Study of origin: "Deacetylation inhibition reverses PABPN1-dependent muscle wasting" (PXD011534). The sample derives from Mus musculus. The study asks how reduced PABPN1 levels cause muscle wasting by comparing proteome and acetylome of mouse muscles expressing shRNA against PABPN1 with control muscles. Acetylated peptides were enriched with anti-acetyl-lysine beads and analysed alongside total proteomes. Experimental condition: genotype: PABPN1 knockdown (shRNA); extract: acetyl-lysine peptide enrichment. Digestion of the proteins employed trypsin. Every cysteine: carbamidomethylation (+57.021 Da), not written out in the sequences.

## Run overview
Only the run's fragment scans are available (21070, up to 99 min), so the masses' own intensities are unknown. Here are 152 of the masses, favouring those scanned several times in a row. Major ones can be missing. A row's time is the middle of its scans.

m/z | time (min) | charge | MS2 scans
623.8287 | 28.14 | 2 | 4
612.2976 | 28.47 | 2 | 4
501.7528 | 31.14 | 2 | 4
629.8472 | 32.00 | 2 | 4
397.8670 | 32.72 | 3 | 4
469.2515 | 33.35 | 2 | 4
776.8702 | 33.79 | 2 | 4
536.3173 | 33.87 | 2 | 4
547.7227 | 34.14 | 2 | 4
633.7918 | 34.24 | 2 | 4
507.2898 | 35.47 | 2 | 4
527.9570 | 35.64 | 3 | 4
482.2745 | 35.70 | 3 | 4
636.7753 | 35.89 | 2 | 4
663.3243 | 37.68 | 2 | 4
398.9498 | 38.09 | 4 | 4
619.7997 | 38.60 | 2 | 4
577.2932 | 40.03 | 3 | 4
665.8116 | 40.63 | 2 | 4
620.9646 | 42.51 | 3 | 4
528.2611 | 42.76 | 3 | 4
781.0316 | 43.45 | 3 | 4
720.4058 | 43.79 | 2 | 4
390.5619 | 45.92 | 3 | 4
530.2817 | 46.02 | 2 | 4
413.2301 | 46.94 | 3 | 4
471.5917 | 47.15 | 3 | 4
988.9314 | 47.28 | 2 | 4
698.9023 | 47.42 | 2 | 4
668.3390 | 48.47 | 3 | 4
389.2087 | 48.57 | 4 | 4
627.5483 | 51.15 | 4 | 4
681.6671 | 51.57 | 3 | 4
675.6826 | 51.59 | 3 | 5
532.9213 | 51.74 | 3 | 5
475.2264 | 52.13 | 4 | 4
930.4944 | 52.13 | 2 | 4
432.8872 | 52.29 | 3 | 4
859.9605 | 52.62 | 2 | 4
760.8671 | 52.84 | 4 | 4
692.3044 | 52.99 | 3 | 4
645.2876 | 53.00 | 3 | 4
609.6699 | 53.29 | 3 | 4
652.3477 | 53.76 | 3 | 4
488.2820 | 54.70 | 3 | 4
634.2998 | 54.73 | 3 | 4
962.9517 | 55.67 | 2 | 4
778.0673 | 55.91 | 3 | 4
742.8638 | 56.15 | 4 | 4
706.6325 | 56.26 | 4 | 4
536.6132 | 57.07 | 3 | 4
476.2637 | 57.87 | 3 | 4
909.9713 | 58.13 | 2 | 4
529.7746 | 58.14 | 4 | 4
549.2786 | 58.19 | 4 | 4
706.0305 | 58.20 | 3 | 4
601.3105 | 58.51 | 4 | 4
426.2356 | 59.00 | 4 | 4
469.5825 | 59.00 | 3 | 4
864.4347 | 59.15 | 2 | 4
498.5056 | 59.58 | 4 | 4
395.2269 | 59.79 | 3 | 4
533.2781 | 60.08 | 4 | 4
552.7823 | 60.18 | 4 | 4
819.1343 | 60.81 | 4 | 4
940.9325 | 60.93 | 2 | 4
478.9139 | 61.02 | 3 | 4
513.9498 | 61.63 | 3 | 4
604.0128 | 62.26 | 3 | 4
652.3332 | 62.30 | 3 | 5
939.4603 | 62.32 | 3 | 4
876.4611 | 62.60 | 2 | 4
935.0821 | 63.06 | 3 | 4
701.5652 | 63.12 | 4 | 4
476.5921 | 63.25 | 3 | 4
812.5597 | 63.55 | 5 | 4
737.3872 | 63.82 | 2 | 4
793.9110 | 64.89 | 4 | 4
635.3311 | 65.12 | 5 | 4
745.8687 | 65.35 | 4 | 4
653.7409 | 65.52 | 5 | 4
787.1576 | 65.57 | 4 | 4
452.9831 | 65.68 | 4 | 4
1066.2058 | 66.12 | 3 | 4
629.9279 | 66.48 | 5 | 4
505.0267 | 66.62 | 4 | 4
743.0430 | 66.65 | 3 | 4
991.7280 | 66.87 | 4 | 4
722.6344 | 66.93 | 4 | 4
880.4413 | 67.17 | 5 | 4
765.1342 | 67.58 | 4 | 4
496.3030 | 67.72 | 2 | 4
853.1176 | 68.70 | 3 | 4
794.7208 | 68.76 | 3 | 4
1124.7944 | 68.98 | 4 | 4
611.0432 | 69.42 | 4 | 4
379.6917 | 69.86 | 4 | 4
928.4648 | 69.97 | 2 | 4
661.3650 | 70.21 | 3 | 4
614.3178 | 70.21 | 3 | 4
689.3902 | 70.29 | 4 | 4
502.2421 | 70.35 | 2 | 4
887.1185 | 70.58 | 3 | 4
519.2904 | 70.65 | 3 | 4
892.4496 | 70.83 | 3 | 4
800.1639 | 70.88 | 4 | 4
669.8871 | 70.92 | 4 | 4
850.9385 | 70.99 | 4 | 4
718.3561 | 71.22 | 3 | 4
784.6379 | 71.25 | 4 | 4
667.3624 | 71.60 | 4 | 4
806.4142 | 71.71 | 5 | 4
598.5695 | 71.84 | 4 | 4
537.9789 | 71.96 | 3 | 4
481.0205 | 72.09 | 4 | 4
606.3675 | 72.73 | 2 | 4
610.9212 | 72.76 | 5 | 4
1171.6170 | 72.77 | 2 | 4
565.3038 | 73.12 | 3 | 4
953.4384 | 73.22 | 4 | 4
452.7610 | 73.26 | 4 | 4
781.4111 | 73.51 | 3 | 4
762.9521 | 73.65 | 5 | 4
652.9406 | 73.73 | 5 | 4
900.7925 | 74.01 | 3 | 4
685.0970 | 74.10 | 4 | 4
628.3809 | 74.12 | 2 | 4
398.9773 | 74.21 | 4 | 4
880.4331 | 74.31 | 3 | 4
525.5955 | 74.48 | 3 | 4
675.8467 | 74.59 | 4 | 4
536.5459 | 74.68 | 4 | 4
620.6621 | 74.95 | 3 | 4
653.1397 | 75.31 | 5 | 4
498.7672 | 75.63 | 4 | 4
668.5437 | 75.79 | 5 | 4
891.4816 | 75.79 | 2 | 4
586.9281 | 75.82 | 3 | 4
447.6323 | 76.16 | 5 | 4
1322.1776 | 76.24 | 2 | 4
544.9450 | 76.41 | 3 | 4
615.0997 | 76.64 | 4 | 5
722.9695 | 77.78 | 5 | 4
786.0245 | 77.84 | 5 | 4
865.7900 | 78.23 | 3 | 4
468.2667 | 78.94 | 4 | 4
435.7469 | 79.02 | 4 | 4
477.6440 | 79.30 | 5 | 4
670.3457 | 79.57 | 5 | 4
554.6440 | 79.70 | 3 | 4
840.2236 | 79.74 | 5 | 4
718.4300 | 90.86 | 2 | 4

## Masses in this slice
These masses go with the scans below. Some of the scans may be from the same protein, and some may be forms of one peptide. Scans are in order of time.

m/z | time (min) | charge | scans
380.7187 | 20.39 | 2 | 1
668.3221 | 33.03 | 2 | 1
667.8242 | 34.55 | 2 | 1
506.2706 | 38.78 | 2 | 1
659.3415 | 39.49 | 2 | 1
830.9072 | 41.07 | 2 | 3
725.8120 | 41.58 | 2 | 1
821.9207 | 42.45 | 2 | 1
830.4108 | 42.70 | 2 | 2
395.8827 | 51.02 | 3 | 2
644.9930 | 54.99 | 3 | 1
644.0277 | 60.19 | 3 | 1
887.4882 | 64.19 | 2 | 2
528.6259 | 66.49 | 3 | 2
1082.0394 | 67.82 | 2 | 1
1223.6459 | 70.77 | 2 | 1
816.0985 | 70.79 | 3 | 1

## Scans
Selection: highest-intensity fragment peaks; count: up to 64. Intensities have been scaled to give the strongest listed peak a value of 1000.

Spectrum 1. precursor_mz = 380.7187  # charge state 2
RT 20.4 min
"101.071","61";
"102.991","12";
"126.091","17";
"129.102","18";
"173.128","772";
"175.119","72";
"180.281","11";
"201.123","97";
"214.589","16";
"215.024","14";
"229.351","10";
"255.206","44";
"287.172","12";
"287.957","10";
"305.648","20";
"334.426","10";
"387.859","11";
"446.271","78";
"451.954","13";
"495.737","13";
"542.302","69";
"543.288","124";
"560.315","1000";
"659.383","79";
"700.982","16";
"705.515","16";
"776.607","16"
Best match: TVNLASR (confidence 0.35); alternatively TVNIASR (confidence 0.35); alternatively SINTAVR (confidence 0.10); alternatively other (confidence 0.20)
Annotation, assuming the first: 173.128 a2, 175.119 y1, 201.123 b2, 287.172 a3, 446.271 y4, 542.302 y5-H2O, 543.288 y5-NH3, 560.315 y5, 659.383 y6

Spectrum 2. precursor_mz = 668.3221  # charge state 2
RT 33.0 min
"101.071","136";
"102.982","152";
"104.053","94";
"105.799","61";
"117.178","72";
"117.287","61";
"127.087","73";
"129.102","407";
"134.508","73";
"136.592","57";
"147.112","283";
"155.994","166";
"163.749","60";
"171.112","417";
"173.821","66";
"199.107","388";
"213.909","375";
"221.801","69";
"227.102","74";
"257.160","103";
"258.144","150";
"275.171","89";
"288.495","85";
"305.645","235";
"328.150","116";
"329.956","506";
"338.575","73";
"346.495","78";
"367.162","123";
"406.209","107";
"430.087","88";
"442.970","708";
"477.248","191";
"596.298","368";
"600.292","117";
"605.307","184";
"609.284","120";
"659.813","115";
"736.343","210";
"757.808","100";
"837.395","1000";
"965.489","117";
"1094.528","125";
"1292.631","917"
Best match: TPEK[+42.0106]TMQAMQK with an M+1 precursor (confidence 0.98)
Annotation: 101.071 immonium Q, 104.053 immonium M, 129.102 y1-H2O, 147.112 y1, 171.112 a2, 199.107 b2, 257.160 y2-H2O, 258.144 y2-NH3, 275.171 y2, 328.150 b3, 406.209 y3, 477.248 y4, 605.307 y5, 736.343 y6, 837.395 y7

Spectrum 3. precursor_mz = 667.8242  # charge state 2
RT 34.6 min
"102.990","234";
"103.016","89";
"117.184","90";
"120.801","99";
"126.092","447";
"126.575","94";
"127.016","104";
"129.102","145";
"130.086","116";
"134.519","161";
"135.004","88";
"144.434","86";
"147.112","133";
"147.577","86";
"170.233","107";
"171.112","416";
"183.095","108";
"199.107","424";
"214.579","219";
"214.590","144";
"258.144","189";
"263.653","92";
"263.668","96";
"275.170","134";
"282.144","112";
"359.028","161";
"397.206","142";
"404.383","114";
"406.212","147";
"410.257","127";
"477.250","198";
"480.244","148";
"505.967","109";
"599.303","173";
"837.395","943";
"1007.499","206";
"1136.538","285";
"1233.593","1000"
Best match: TPEK[+42.0106]TMQAMQK (confidence 0.99)
Annotation: 126.092 immonium K(ac)-NH3, 129.102 y1-H2O, 130.086 y1-NH3, 147.112 y1, 171.112 a2, 199.107 b2, 258.144 y2-NH3, 275.170 y2, 397.206 PEK[+42.0106] internal, 406.212 y3, 477.250 y4, 480.244 b4-H2O, 599.303 b5, 837.395 y7, 1007.499 y8, 1136.538 y9, 1233.593 y10

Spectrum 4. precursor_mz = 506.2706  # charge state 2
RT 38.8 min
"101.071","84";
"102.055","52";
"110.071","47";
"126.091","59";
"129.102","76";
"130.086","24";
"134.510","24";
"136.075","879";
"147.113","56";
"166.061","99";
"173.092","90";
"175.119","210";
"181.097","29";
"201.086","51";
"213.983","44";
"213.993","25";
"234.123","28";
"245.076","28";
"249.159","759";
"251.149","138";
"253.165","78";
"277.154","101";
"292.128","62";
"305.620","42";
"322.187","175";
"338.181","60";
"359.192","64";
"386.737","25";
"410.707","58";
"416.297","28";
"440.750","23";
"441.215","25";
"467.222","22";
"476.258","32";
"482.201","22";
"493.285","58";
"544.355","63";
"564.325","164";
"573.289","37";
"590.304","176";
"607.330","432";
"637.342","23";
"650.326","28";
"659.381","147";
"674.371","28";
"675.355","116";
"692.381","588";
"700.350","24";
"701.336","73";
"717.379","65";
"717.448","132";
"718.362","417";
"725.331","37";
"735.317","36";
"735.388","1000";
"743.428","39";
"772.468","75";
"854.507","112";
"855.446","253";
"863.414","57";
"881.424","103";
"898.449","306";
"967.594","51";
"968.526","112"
Best match: LYQNK[+43.0058]FR (confidence 0.90)
Annotation: 101.071 immonium Q, 136.075 immonium Y, 175.119 y1, 249.159 a2, 277.154 b2, 292.128 YQ internal, 322.187 y2, 441.215 y6-NH3++, 476.258 y3-NH3, 493.285 y3, 590.304 y4-NH3, 607.330 y4, 718.362 y5-NH3, 735.388 y5, 881.424 y6-NH3, 898.449 y6

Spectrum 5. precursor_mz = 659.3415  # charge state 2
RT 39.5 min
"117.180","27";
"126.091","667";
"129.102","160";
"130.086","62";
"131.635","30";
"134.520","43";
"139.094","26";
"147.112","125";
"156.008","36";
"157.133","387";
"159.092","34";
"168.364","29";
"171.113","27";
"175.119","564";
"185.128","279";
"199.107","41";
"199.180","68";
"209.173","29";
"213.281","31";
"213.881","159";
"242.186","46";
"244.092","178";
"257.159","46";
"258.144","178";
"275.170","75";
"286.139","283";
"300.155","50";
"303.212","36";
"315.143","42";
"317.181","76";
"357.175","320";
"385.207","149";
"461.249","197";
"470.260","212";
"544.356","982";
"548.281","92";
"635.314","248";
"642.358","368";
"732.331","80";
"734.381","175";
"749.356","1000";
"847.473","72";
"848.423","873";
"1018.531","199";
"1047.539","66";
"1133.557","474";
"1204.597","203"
Best match: LADK[+42.0106]VNSSWQK (confidence 0.99)
Annotation: 126.091 immonium K(ac)-NH3, 129.102 y1-H2O, 130.086 y1-NH3, 147.112 y1, 157.133 a2, 159.092 immonium W, 185.128 b2, 257.159 y2-H2O, 258.144 y2-NH3, 275.170 y2, 286.139 DK[+42.0106] internal, 300.155 b3, 315.143 WQ internal, 357.175 ADK[+42.0106] internal, 385.207 DK[+42.0106]V internal, 461.249 y3, 470.260 b4, 548.281 y4, 635.314 y5, 732.331 y6-NH3, 749.356 y6, 848.423 y7, 1018.531 y8, 1133.557 y9, 1204.597 y10

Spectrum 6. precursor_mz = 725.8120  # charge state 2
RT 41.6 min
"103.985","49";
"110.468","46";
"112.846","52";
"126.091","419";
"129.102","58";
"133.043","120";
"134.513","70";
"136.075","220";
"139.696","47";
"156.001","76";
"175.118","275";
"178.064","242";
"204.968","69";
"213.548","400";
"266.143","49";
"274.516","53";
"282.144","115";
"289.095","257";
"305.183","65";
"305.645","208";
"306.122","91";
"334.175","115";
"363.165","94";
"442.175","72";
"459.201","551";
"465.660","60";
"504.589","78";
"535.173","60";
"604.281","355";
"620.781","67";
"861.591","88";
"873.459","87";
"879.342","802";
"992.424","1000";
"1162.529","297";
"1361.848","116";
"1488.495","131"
Best match: CQK[+42.0106]ICDQWDR (confidence 0.99)
Annotation: 126.091 immonium K(ac)-NH3, 133.043 a1, 175.118 y1, 289.095 b2, 442.175 b3-NH3, 459.201 b3, 604.281 y4, 879.342 y6, 992.424 y7, 1162.529 y8

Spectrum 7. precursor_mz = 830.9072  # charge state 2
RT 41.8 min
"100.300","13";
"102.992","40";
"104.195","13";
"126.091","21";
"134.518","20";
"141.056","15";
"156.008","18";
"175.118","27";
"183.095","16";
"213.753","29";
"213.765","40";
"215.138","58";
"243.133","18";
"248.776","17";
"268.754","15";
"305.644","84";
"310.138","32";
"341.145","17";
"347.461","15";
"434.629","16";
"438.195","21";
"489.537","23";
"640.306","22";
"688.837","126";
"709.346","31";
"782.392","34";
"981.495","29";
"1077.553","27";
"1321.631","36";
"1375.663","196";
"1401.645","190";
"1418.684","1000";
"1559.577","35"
Best match: ELPPDQAQYCIK[+43.0058]R (confidence 0.40); alternatively other (confidence 0.60)
Annotation: 175.118 y1, 215.138 a2, 243.133 b2, 310.138 PPD internal, 341.145 PDQ internal, 438.195 PPDQ internal, 782.392 y5, 981.495 y7, 1321.631 y10, 1401.645 y11-NH3, 1418.684 y11

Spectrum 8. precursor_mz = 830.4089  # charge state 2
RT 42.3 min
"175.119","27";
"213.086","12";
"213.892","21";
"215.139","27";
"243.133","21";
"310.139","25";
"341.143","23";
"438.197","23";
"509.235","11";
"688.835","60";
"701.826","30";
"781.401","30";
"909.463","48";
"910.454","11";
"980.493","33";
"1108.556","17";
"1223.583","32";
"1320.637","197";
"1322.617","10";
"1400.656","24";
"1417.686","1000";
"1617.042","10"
Best match: ELPPDQAQYCIK[+42.0106]R (confidence 0.99)
Annotation: 175.119 y1, 213.086 PD internal, 215.139 a2, 243.133 b2, 310.139 PPD internal, 341.143 PDQ internal, 438.197 PPDQ internal, 509.235 PPDQA internal, 781.401 y5, 909.463 y6, 980.493 y7, 1108.556 y8, 1223.583 y9, 1320.637 y10, 1400.656 y11-NH3, 1417.686 y11

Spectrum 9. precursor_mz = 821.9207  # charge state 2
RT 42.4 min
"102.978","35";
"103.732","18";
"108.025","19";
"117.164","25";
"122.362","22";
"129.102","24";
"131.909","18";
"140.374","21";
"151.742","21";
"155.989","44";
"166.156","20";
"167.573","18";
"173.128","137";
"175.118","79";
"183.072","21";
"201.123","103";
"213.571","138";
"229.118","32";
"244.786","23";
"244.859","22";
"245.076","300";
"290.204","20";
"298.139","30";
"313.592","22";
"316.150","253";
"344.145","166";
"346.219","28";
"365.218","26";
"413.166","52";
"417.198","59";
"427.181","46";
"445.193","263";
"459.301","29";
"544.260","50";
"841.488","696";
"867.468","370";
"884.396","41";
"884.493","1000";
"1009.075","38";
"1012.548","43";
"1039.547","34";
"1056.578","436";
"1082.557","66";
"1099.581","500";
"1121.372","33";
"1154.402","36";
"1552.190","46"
Best match: SLDEVSQPAQELK[+43.0058]R (confidence 0.90)
Annotation: 173.128 a2, 175.118 y1, 201.123 b2, 229.118 LD internal, 245.076 DE internal, 298.139 b3-H2O, 316.150 b3, 344.145 DEV internal, 346.219 y2, 417.198 a4, 427.181 b4-H2O, 445.193 b4, 459.301 y3, 544.260 b5, 867.468 y7-NH3, 884.493 y7, 1012.548 y8, 1082.557 y9-NH3, 1099.581 y9

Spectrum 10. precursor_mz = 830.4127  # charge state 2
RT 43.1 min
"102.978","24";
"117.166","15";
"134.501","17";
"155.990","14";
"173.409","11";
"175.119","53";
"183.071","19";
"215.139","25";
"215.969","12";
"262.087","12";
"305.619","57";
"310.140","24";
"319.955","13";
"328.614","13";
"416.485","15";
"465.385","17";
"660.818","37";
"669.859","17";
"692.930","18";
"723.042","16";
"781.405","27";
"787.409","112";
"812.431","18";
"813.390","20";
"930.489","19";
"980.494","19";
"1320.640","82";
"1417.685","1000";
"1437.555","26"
Same precursor as scan 8. The peaks in common include scan 8's y1, y5, y7, y10 and y11.
Best match: ELPPDQAQYCIK[+42.0106]R (confidence 0.90)
Annotation: 175.119 y1, 215.139 a2, 310.140 PPD internal, 660.818 y10++, 781.405 y5, 980.494 y7, 1320.640 y10, 1417.685 y11

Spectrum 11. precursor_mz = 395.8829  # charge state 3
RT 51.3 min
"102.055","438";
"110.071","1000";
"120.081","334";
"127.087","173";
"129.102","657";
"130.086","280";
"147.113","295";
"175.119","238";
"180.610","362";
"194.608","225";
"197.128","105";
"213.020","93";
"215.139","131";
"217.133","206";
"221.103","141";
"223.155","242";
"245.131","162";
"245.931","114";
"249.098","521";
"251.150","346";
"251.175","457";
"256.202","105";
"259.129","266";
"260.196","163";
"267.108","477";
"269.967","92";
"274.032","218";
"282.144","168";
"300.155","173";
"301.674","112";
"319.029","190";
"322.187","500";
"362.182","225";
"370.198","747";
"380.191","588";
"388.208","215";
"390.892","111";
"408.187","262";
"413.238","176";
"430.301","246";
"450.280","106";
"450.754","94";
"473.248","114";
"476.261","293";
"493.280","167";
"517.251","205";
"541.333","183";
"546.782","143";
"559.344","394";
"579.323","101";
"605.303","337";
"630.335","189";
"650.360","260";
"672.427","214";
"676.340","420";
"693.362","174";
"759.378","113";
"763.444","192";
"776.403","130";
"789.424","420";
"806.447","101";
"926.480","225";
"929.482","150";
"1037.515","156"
Best match: unknown

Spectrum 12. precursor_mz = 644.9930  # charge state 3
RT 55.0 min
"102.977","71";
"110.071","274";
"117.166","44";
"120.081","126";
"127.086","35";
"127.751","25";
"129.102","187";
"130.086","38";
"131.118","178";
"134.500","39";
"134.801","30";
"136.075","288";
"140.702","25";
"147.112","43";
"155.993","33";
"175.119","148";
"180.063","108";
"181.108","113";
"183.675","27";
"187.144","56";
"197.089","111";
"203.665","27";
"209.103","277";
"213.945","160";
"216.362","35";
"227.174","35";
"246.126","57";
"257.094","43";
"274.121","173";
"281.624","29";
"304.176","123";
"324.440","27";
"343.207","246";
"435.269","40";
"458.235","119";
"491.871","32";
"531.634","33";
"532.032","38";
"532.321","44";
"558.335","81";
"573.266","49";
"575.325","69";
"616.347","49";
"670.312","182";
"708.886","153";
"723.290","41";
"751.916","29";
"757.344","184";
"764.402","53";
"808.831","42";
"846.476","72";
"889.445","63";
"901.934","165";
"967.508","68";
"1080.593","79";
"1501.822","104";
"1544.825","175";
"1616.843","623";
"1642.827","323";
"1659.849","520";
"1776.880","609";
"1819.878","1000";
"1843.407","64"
Best match: ICDQWDRLGTLTQK[+43.0058]R (confidence 0.50); alternatively other (confidence 0.50)
Annotation: 175.119 y1, 246.126 a2, 274.121 b2, 558.335 y9++, 575.325 y4, 708.886 y11++, 764.402 y12-NH3++, 846.476 y7, 901.934 y14-NH3++, 1544.825 y12, 1642.827 y13-NH3, 1659.849 y13, 1819.878 y14

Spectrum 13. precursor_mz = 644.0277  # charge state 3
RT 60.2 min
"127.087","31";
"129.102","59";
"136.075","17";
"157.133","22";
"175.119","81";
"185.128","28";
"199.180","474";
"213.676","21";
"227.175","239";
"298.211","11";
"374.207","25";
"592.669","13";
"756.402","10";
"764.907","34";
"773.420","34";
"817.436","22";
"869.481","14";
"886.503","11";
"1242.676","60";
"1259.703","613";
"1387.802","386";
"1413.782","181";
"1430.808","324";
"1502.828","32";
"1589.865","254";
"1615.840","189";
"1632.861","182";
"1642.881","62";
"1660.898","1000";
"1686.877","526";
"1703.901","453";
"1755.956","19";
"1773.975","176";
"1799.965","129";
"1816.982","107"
Best match: ILASDK[+43.0058]PYILAEELRR (confidence 0.80); alternatively other (confidence 0.20)
Annotation: 136.075 immonium Y, 157.133 LA-CO internal, 175.119 y1, 185.128 LA internal, 199.180 a2, 227.175 b2, 298.211 b3, 374.207 PYI internal, 756.402 y6-NH3, 764.907 y12-NH3++, 773.420 y6, 869.481 y7-NH3, 886.503 y7, 1242.676 y10-NH3, 1259.703 y10, 1413.782 y11-NH3, 1430.808 y11, 1615.840 y13-NH3, 1632.861 y13, 1686.877 y14-NH3, 1703.901 y14, 1755.956 b15, 1799.965 y15-NH3, 1816.982 y15

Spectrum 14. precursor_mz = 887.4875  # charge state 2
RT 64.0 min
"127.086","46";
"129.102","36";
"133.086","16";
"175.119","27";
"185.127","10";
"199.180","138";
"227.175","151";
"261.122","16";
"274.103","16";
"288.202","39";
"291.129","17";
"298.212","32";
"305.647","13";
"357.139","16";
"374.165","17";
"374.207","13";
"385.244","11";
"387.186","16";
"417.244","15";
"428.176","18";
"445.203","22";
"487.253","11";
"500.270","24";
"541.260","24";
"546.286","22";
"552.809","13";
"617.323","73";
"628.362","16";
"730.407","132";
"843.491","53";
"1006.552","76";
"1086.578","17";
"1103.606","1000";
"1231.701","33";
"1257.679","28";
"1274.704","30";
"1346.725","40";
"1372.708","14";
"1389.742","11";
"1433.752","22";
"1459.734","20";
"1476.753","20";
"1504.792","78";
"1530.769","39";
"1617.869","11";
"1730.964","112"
Best match: ILASDK[+43.0058]PYILAEELR (confidence 0.90)
Annotation: 175.119 y1, 185.127 LA internal, 199.180 a2, 227.175 b2, 261.122 PY internal, 274.103 ASD internal, 288.202 y2, 298.212 b3, 374.165 SDK[+43.0058] internal, 374.207 PYI internal, 385.244 b4, 387.186 LASD internal, 417.244 y3, 445.203 ASDK[+43.0058] internal, 500.270 b5, 546.286 y4, 617.323 y5, 730.407 y6, 843.491 y7, 1006.552 y8, 1086.578 y9-NH3, 1103.606 y9, 1257.679 y10-NH3, 1274.704 y10, 1372.708 y11-NH3, 1389.742 y11, 1459.734 y12-NH3, 1476.753 y12, 1530.769 y13-NH3

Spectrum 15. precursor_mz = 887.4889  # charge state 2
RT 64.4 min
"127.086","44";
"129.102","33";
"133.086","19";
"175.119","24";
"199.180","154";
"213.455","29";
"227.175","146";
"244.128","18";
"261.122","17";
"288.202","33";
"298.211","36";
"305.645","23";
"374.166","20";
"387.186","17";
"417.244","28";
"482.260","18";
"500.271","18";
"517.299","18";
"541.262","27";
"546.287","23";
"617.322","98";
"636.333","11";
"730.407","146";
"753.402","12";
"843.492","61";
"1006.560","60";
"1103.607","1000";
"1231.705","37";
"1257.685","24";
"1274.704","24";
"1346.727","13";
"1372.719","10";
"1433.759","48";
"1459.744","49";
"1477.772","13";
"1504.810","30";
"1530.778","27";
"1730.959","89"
Best match: ILASDK[+42.0106]PYILAEELR with an M+1 precursor (confidence 0.99)
Annotation: 175.119 y1, 199.180 a2, 227.175 b2, 261.122 PY internal, 288.202 y2, 298.211 b3, 387.186 LASD internal, 417.244 y3, 482.260 b5-H2O, 500.271 b5, 546.287 y4, 617.322 y5, 730.407 y6, 843.492 y7, 1006.560 y8, 1103.607 y9

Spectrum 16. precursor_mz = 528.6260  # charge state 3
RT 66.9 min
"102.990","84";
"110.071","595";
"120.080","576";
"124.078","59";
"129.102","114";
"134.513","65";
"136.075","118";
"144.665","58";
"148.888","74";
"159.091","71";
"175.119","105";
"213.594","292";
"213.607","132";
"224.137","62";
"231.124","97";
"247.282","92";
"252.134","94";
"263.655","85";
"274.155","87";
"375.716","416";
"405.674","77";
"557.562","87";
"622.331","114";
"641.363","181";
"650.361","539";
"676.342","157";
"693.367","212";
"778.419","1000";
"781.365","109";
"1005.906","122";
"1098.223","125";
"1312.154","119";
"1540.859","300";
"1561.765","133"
Best match: LERLEHLAEK[+42.0106]FR with an M+1 precursor (confidence 0.25); alternatively other (confidence 0.75)
Annotation: 110.071 immonium H, 120.080 immonium F, 175.119 y1, 622.331 b10-H2O++, 641.363 b5, 778.419 b6

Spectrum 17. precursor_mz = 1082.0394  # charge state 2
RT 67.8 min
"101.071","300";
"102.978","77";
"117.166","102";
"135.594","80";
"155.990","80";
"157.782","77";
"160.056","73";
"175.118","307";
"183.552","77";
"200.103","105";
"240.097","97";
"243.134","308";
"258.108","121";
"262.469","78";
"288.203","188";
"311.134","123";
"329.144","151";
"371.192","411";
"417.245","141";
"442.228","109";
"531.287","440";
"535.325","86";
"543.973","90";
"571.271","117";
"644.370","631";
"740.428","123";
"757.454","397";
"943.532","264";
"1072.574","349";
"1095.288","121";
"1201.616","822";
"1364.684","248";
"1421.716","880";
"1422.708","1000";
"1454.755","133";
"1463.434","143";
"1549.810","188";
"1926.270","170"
Best match: LEQAEK[+42.0106]GYEEWLLNEIR with an M+1 precursor (confidence 0.99)
Annotation: 101.071 immonium Q, 175.118 y1, 200.103 QA internal, 240.097 EQ-H2O internal, 243.134 b2, 258.108 EQ internal, 288.203 y2, 311.134 EQA-H2O internal, 329.144 EQA internal, 371.192 b3, 417.245 y3, 442.228 b4, 531.287 y4, 571.271 b5, 644.370 y5, 740.428 y6-NH3, 757.454 y6, 943.532 y7, 1072.574 y8, 1201.616 y9, 1364.684 y10, 1421.716 y11, 1422.708 y11 isotope

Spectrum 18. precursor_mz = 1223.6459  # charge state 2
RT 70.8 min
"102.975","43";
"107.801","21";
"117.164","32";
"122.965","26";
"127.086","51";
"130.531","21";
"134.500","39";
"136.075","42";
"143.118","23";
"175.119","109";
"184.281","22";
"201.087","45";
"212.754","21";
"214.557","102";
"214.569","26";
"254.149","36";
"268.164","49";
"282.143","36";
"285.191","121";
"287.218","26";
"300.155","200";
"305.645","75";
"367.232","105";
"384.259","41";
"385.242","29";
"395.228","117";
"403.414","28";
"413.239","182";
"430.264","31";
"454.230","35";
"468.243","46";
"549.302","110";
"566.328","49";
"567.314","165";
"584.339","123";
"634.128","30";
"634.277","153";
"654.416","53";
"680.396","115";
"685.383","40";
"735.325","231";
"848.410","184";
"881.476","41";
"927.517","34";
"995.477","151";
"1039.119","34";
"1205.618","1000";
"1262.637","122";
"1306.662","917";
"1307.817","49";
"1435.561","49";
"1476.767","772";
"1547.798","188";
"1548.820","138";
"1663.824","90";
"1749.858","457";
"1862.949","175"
Best match: EAVLK[+42.0106]LSDAGITPLFLTSQEDR with an M+1 precursor (confidence 0.99)
Annotation: 143.118 immonium K(ac), 175.119 y1, 201.087 b2, 282.143 b3-H2O, 300.155 b3, 385.242 a4, 395.228 b4-H2O, 413.239 b4, 634.277 y5, 735.325 y6, 848.410 y7, 995.477 y8, 1205.618 y10, 1306.662 y11, 1476.767 y13, 1547.798 y14, 1749.858 y16, 1862.949 y17

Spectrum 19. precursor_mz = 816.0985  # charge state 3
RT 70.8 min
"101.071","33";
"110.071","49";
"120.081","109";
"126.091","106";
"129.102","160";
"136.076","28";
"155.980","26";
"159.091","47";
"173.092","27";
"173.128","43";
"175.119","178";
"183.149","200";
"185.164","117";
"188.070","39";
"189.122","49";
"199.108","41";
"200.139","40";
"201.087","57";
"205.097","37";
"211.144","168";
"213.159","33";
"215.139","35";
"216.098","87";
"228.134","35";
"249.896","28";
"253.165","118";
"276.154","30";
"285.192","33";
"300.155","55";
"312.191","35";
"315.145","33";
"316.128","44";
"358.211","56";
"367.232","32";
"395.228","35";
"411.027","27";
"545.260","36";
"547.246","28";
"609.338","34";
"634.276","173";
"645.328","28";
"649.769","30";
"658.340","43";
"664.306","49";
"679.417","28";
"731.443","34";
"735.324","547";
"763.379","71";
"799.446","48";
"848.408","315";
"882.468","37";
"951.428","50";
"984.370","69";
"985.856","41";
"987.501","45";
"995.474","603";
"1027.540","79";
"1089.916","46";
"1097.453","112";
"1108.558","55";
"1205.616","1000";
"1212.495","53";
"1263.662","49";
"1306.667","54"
Best match: EAVLK[+42.0106]LSDAGITPLFLTSQEDR with an M+1 precursor (confidence 0.99)
Annotation: 101.071 immonium Q, 120.081 immonium F, 126.091 immonium K(ac)-NH3, 173.092 a2, 175.119 y1, 183.149 PL-CO internal, 185.164 VL-CO internal, 199.108 TP internal, 201.087 b2, 211.144 PL internal, 213.159 VL internal, 215.139 IT internal, 216.098 SQ internal, 300.155 b3, 312.191 ITP internal, 358.211 PLF internal, 395.228 b4-H2O, 547.246 y4, 634.276 y5, 645.328 y11-NH3++, 735.324 y6, 799.446 b15++, 848.408 y7, 995.474 y8, 1108.558 y9, 1205.616 y10, 1306.667 y11

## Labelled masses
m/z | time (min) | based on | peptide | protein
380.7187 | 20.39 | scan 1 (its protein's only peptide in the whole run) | TVNLASR (only a guess) | Adcy8 (or a close relative), if the peptide is right (rests on one peptide)
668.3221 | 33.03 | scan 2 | TPEK[+42.0106]TMQAMQK with an M+1 precursor | Actn2
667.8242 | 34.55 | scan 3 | TPEK[+42.0106]TMQAMQK | Actn2
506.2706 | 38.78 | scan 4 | LYQNK[+43.0058]FR | Col6a3
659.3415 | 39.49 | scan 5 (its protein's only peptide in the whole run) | LADK[+42.0106]VNSSWQK | Plpbp (rests on one peptide)
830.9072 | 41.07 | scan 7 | ELPPDQAQYCIK[+43.0058]R (only a guess) | Actn2, if the peptide is right
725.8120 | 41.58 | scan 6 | CQK[+42.0106]ICDQWDR | Actn2
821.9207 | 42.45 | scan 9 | SLDEVSQPAQELK[+43.0058]R | Col6a3
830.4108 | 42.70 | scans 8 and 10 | ELPPDQAQYCIK[+42.0106]R | Actn2
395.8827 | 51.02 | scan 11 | unknown | -
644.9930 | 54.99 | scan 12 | ICDQWDRLGTLTQK[+43.0058]R (only a guess) | Actn2, if the peptide is right
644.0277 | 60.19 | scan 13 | ILASDK[+43.0058]PYILAEELRR (uncertain) | Actn2, if the peptide is right
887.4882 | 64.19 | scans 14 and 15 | ILASDK[+42.0106]PYILAEELR with an M+1 precursor | Actn2
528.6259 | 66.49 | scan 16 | LERLEHLAEK[+42.0106]FR with an M+1 precursor (only a guess) | Actn2, if the peptide is right
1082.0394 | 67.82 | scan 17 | LEQAEK[+42.0106]GYEEWLLNEIR with an M+1 precursor | Actn2 (or a close relative)
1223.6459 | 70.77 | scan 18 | EAVLK[+42.0106]LSDAGITPLFLTSQEDR with an M+1 precursor | Col6a3
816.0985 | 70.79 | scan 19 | EAVLK[+42.0106]LSDAGITPLFLTSQEDR with an M+1 precursor | Col6a3

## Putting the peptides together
- Scans 2, 3, 6, 8, 10, 14, 15 and 17: 5 peptides of Alpha-actinin-2 (Actn2, Q9JI91). These scans cover residues 308-318, 378-394, 483-492, 837-851 and 853-865 of its 894 residues. 1 of the peptides could also come from a close relative. Scans 7, 12, 13 and 16 may belong here too.
- Scans 4, 9, 18 and 19: 3 peptides of Collagen alpha-3(VI) chain (Col6a3, E9PWQ3). These scans cover residues 560-573, 1929-1935 and 2525-2546 of its 3284 residues.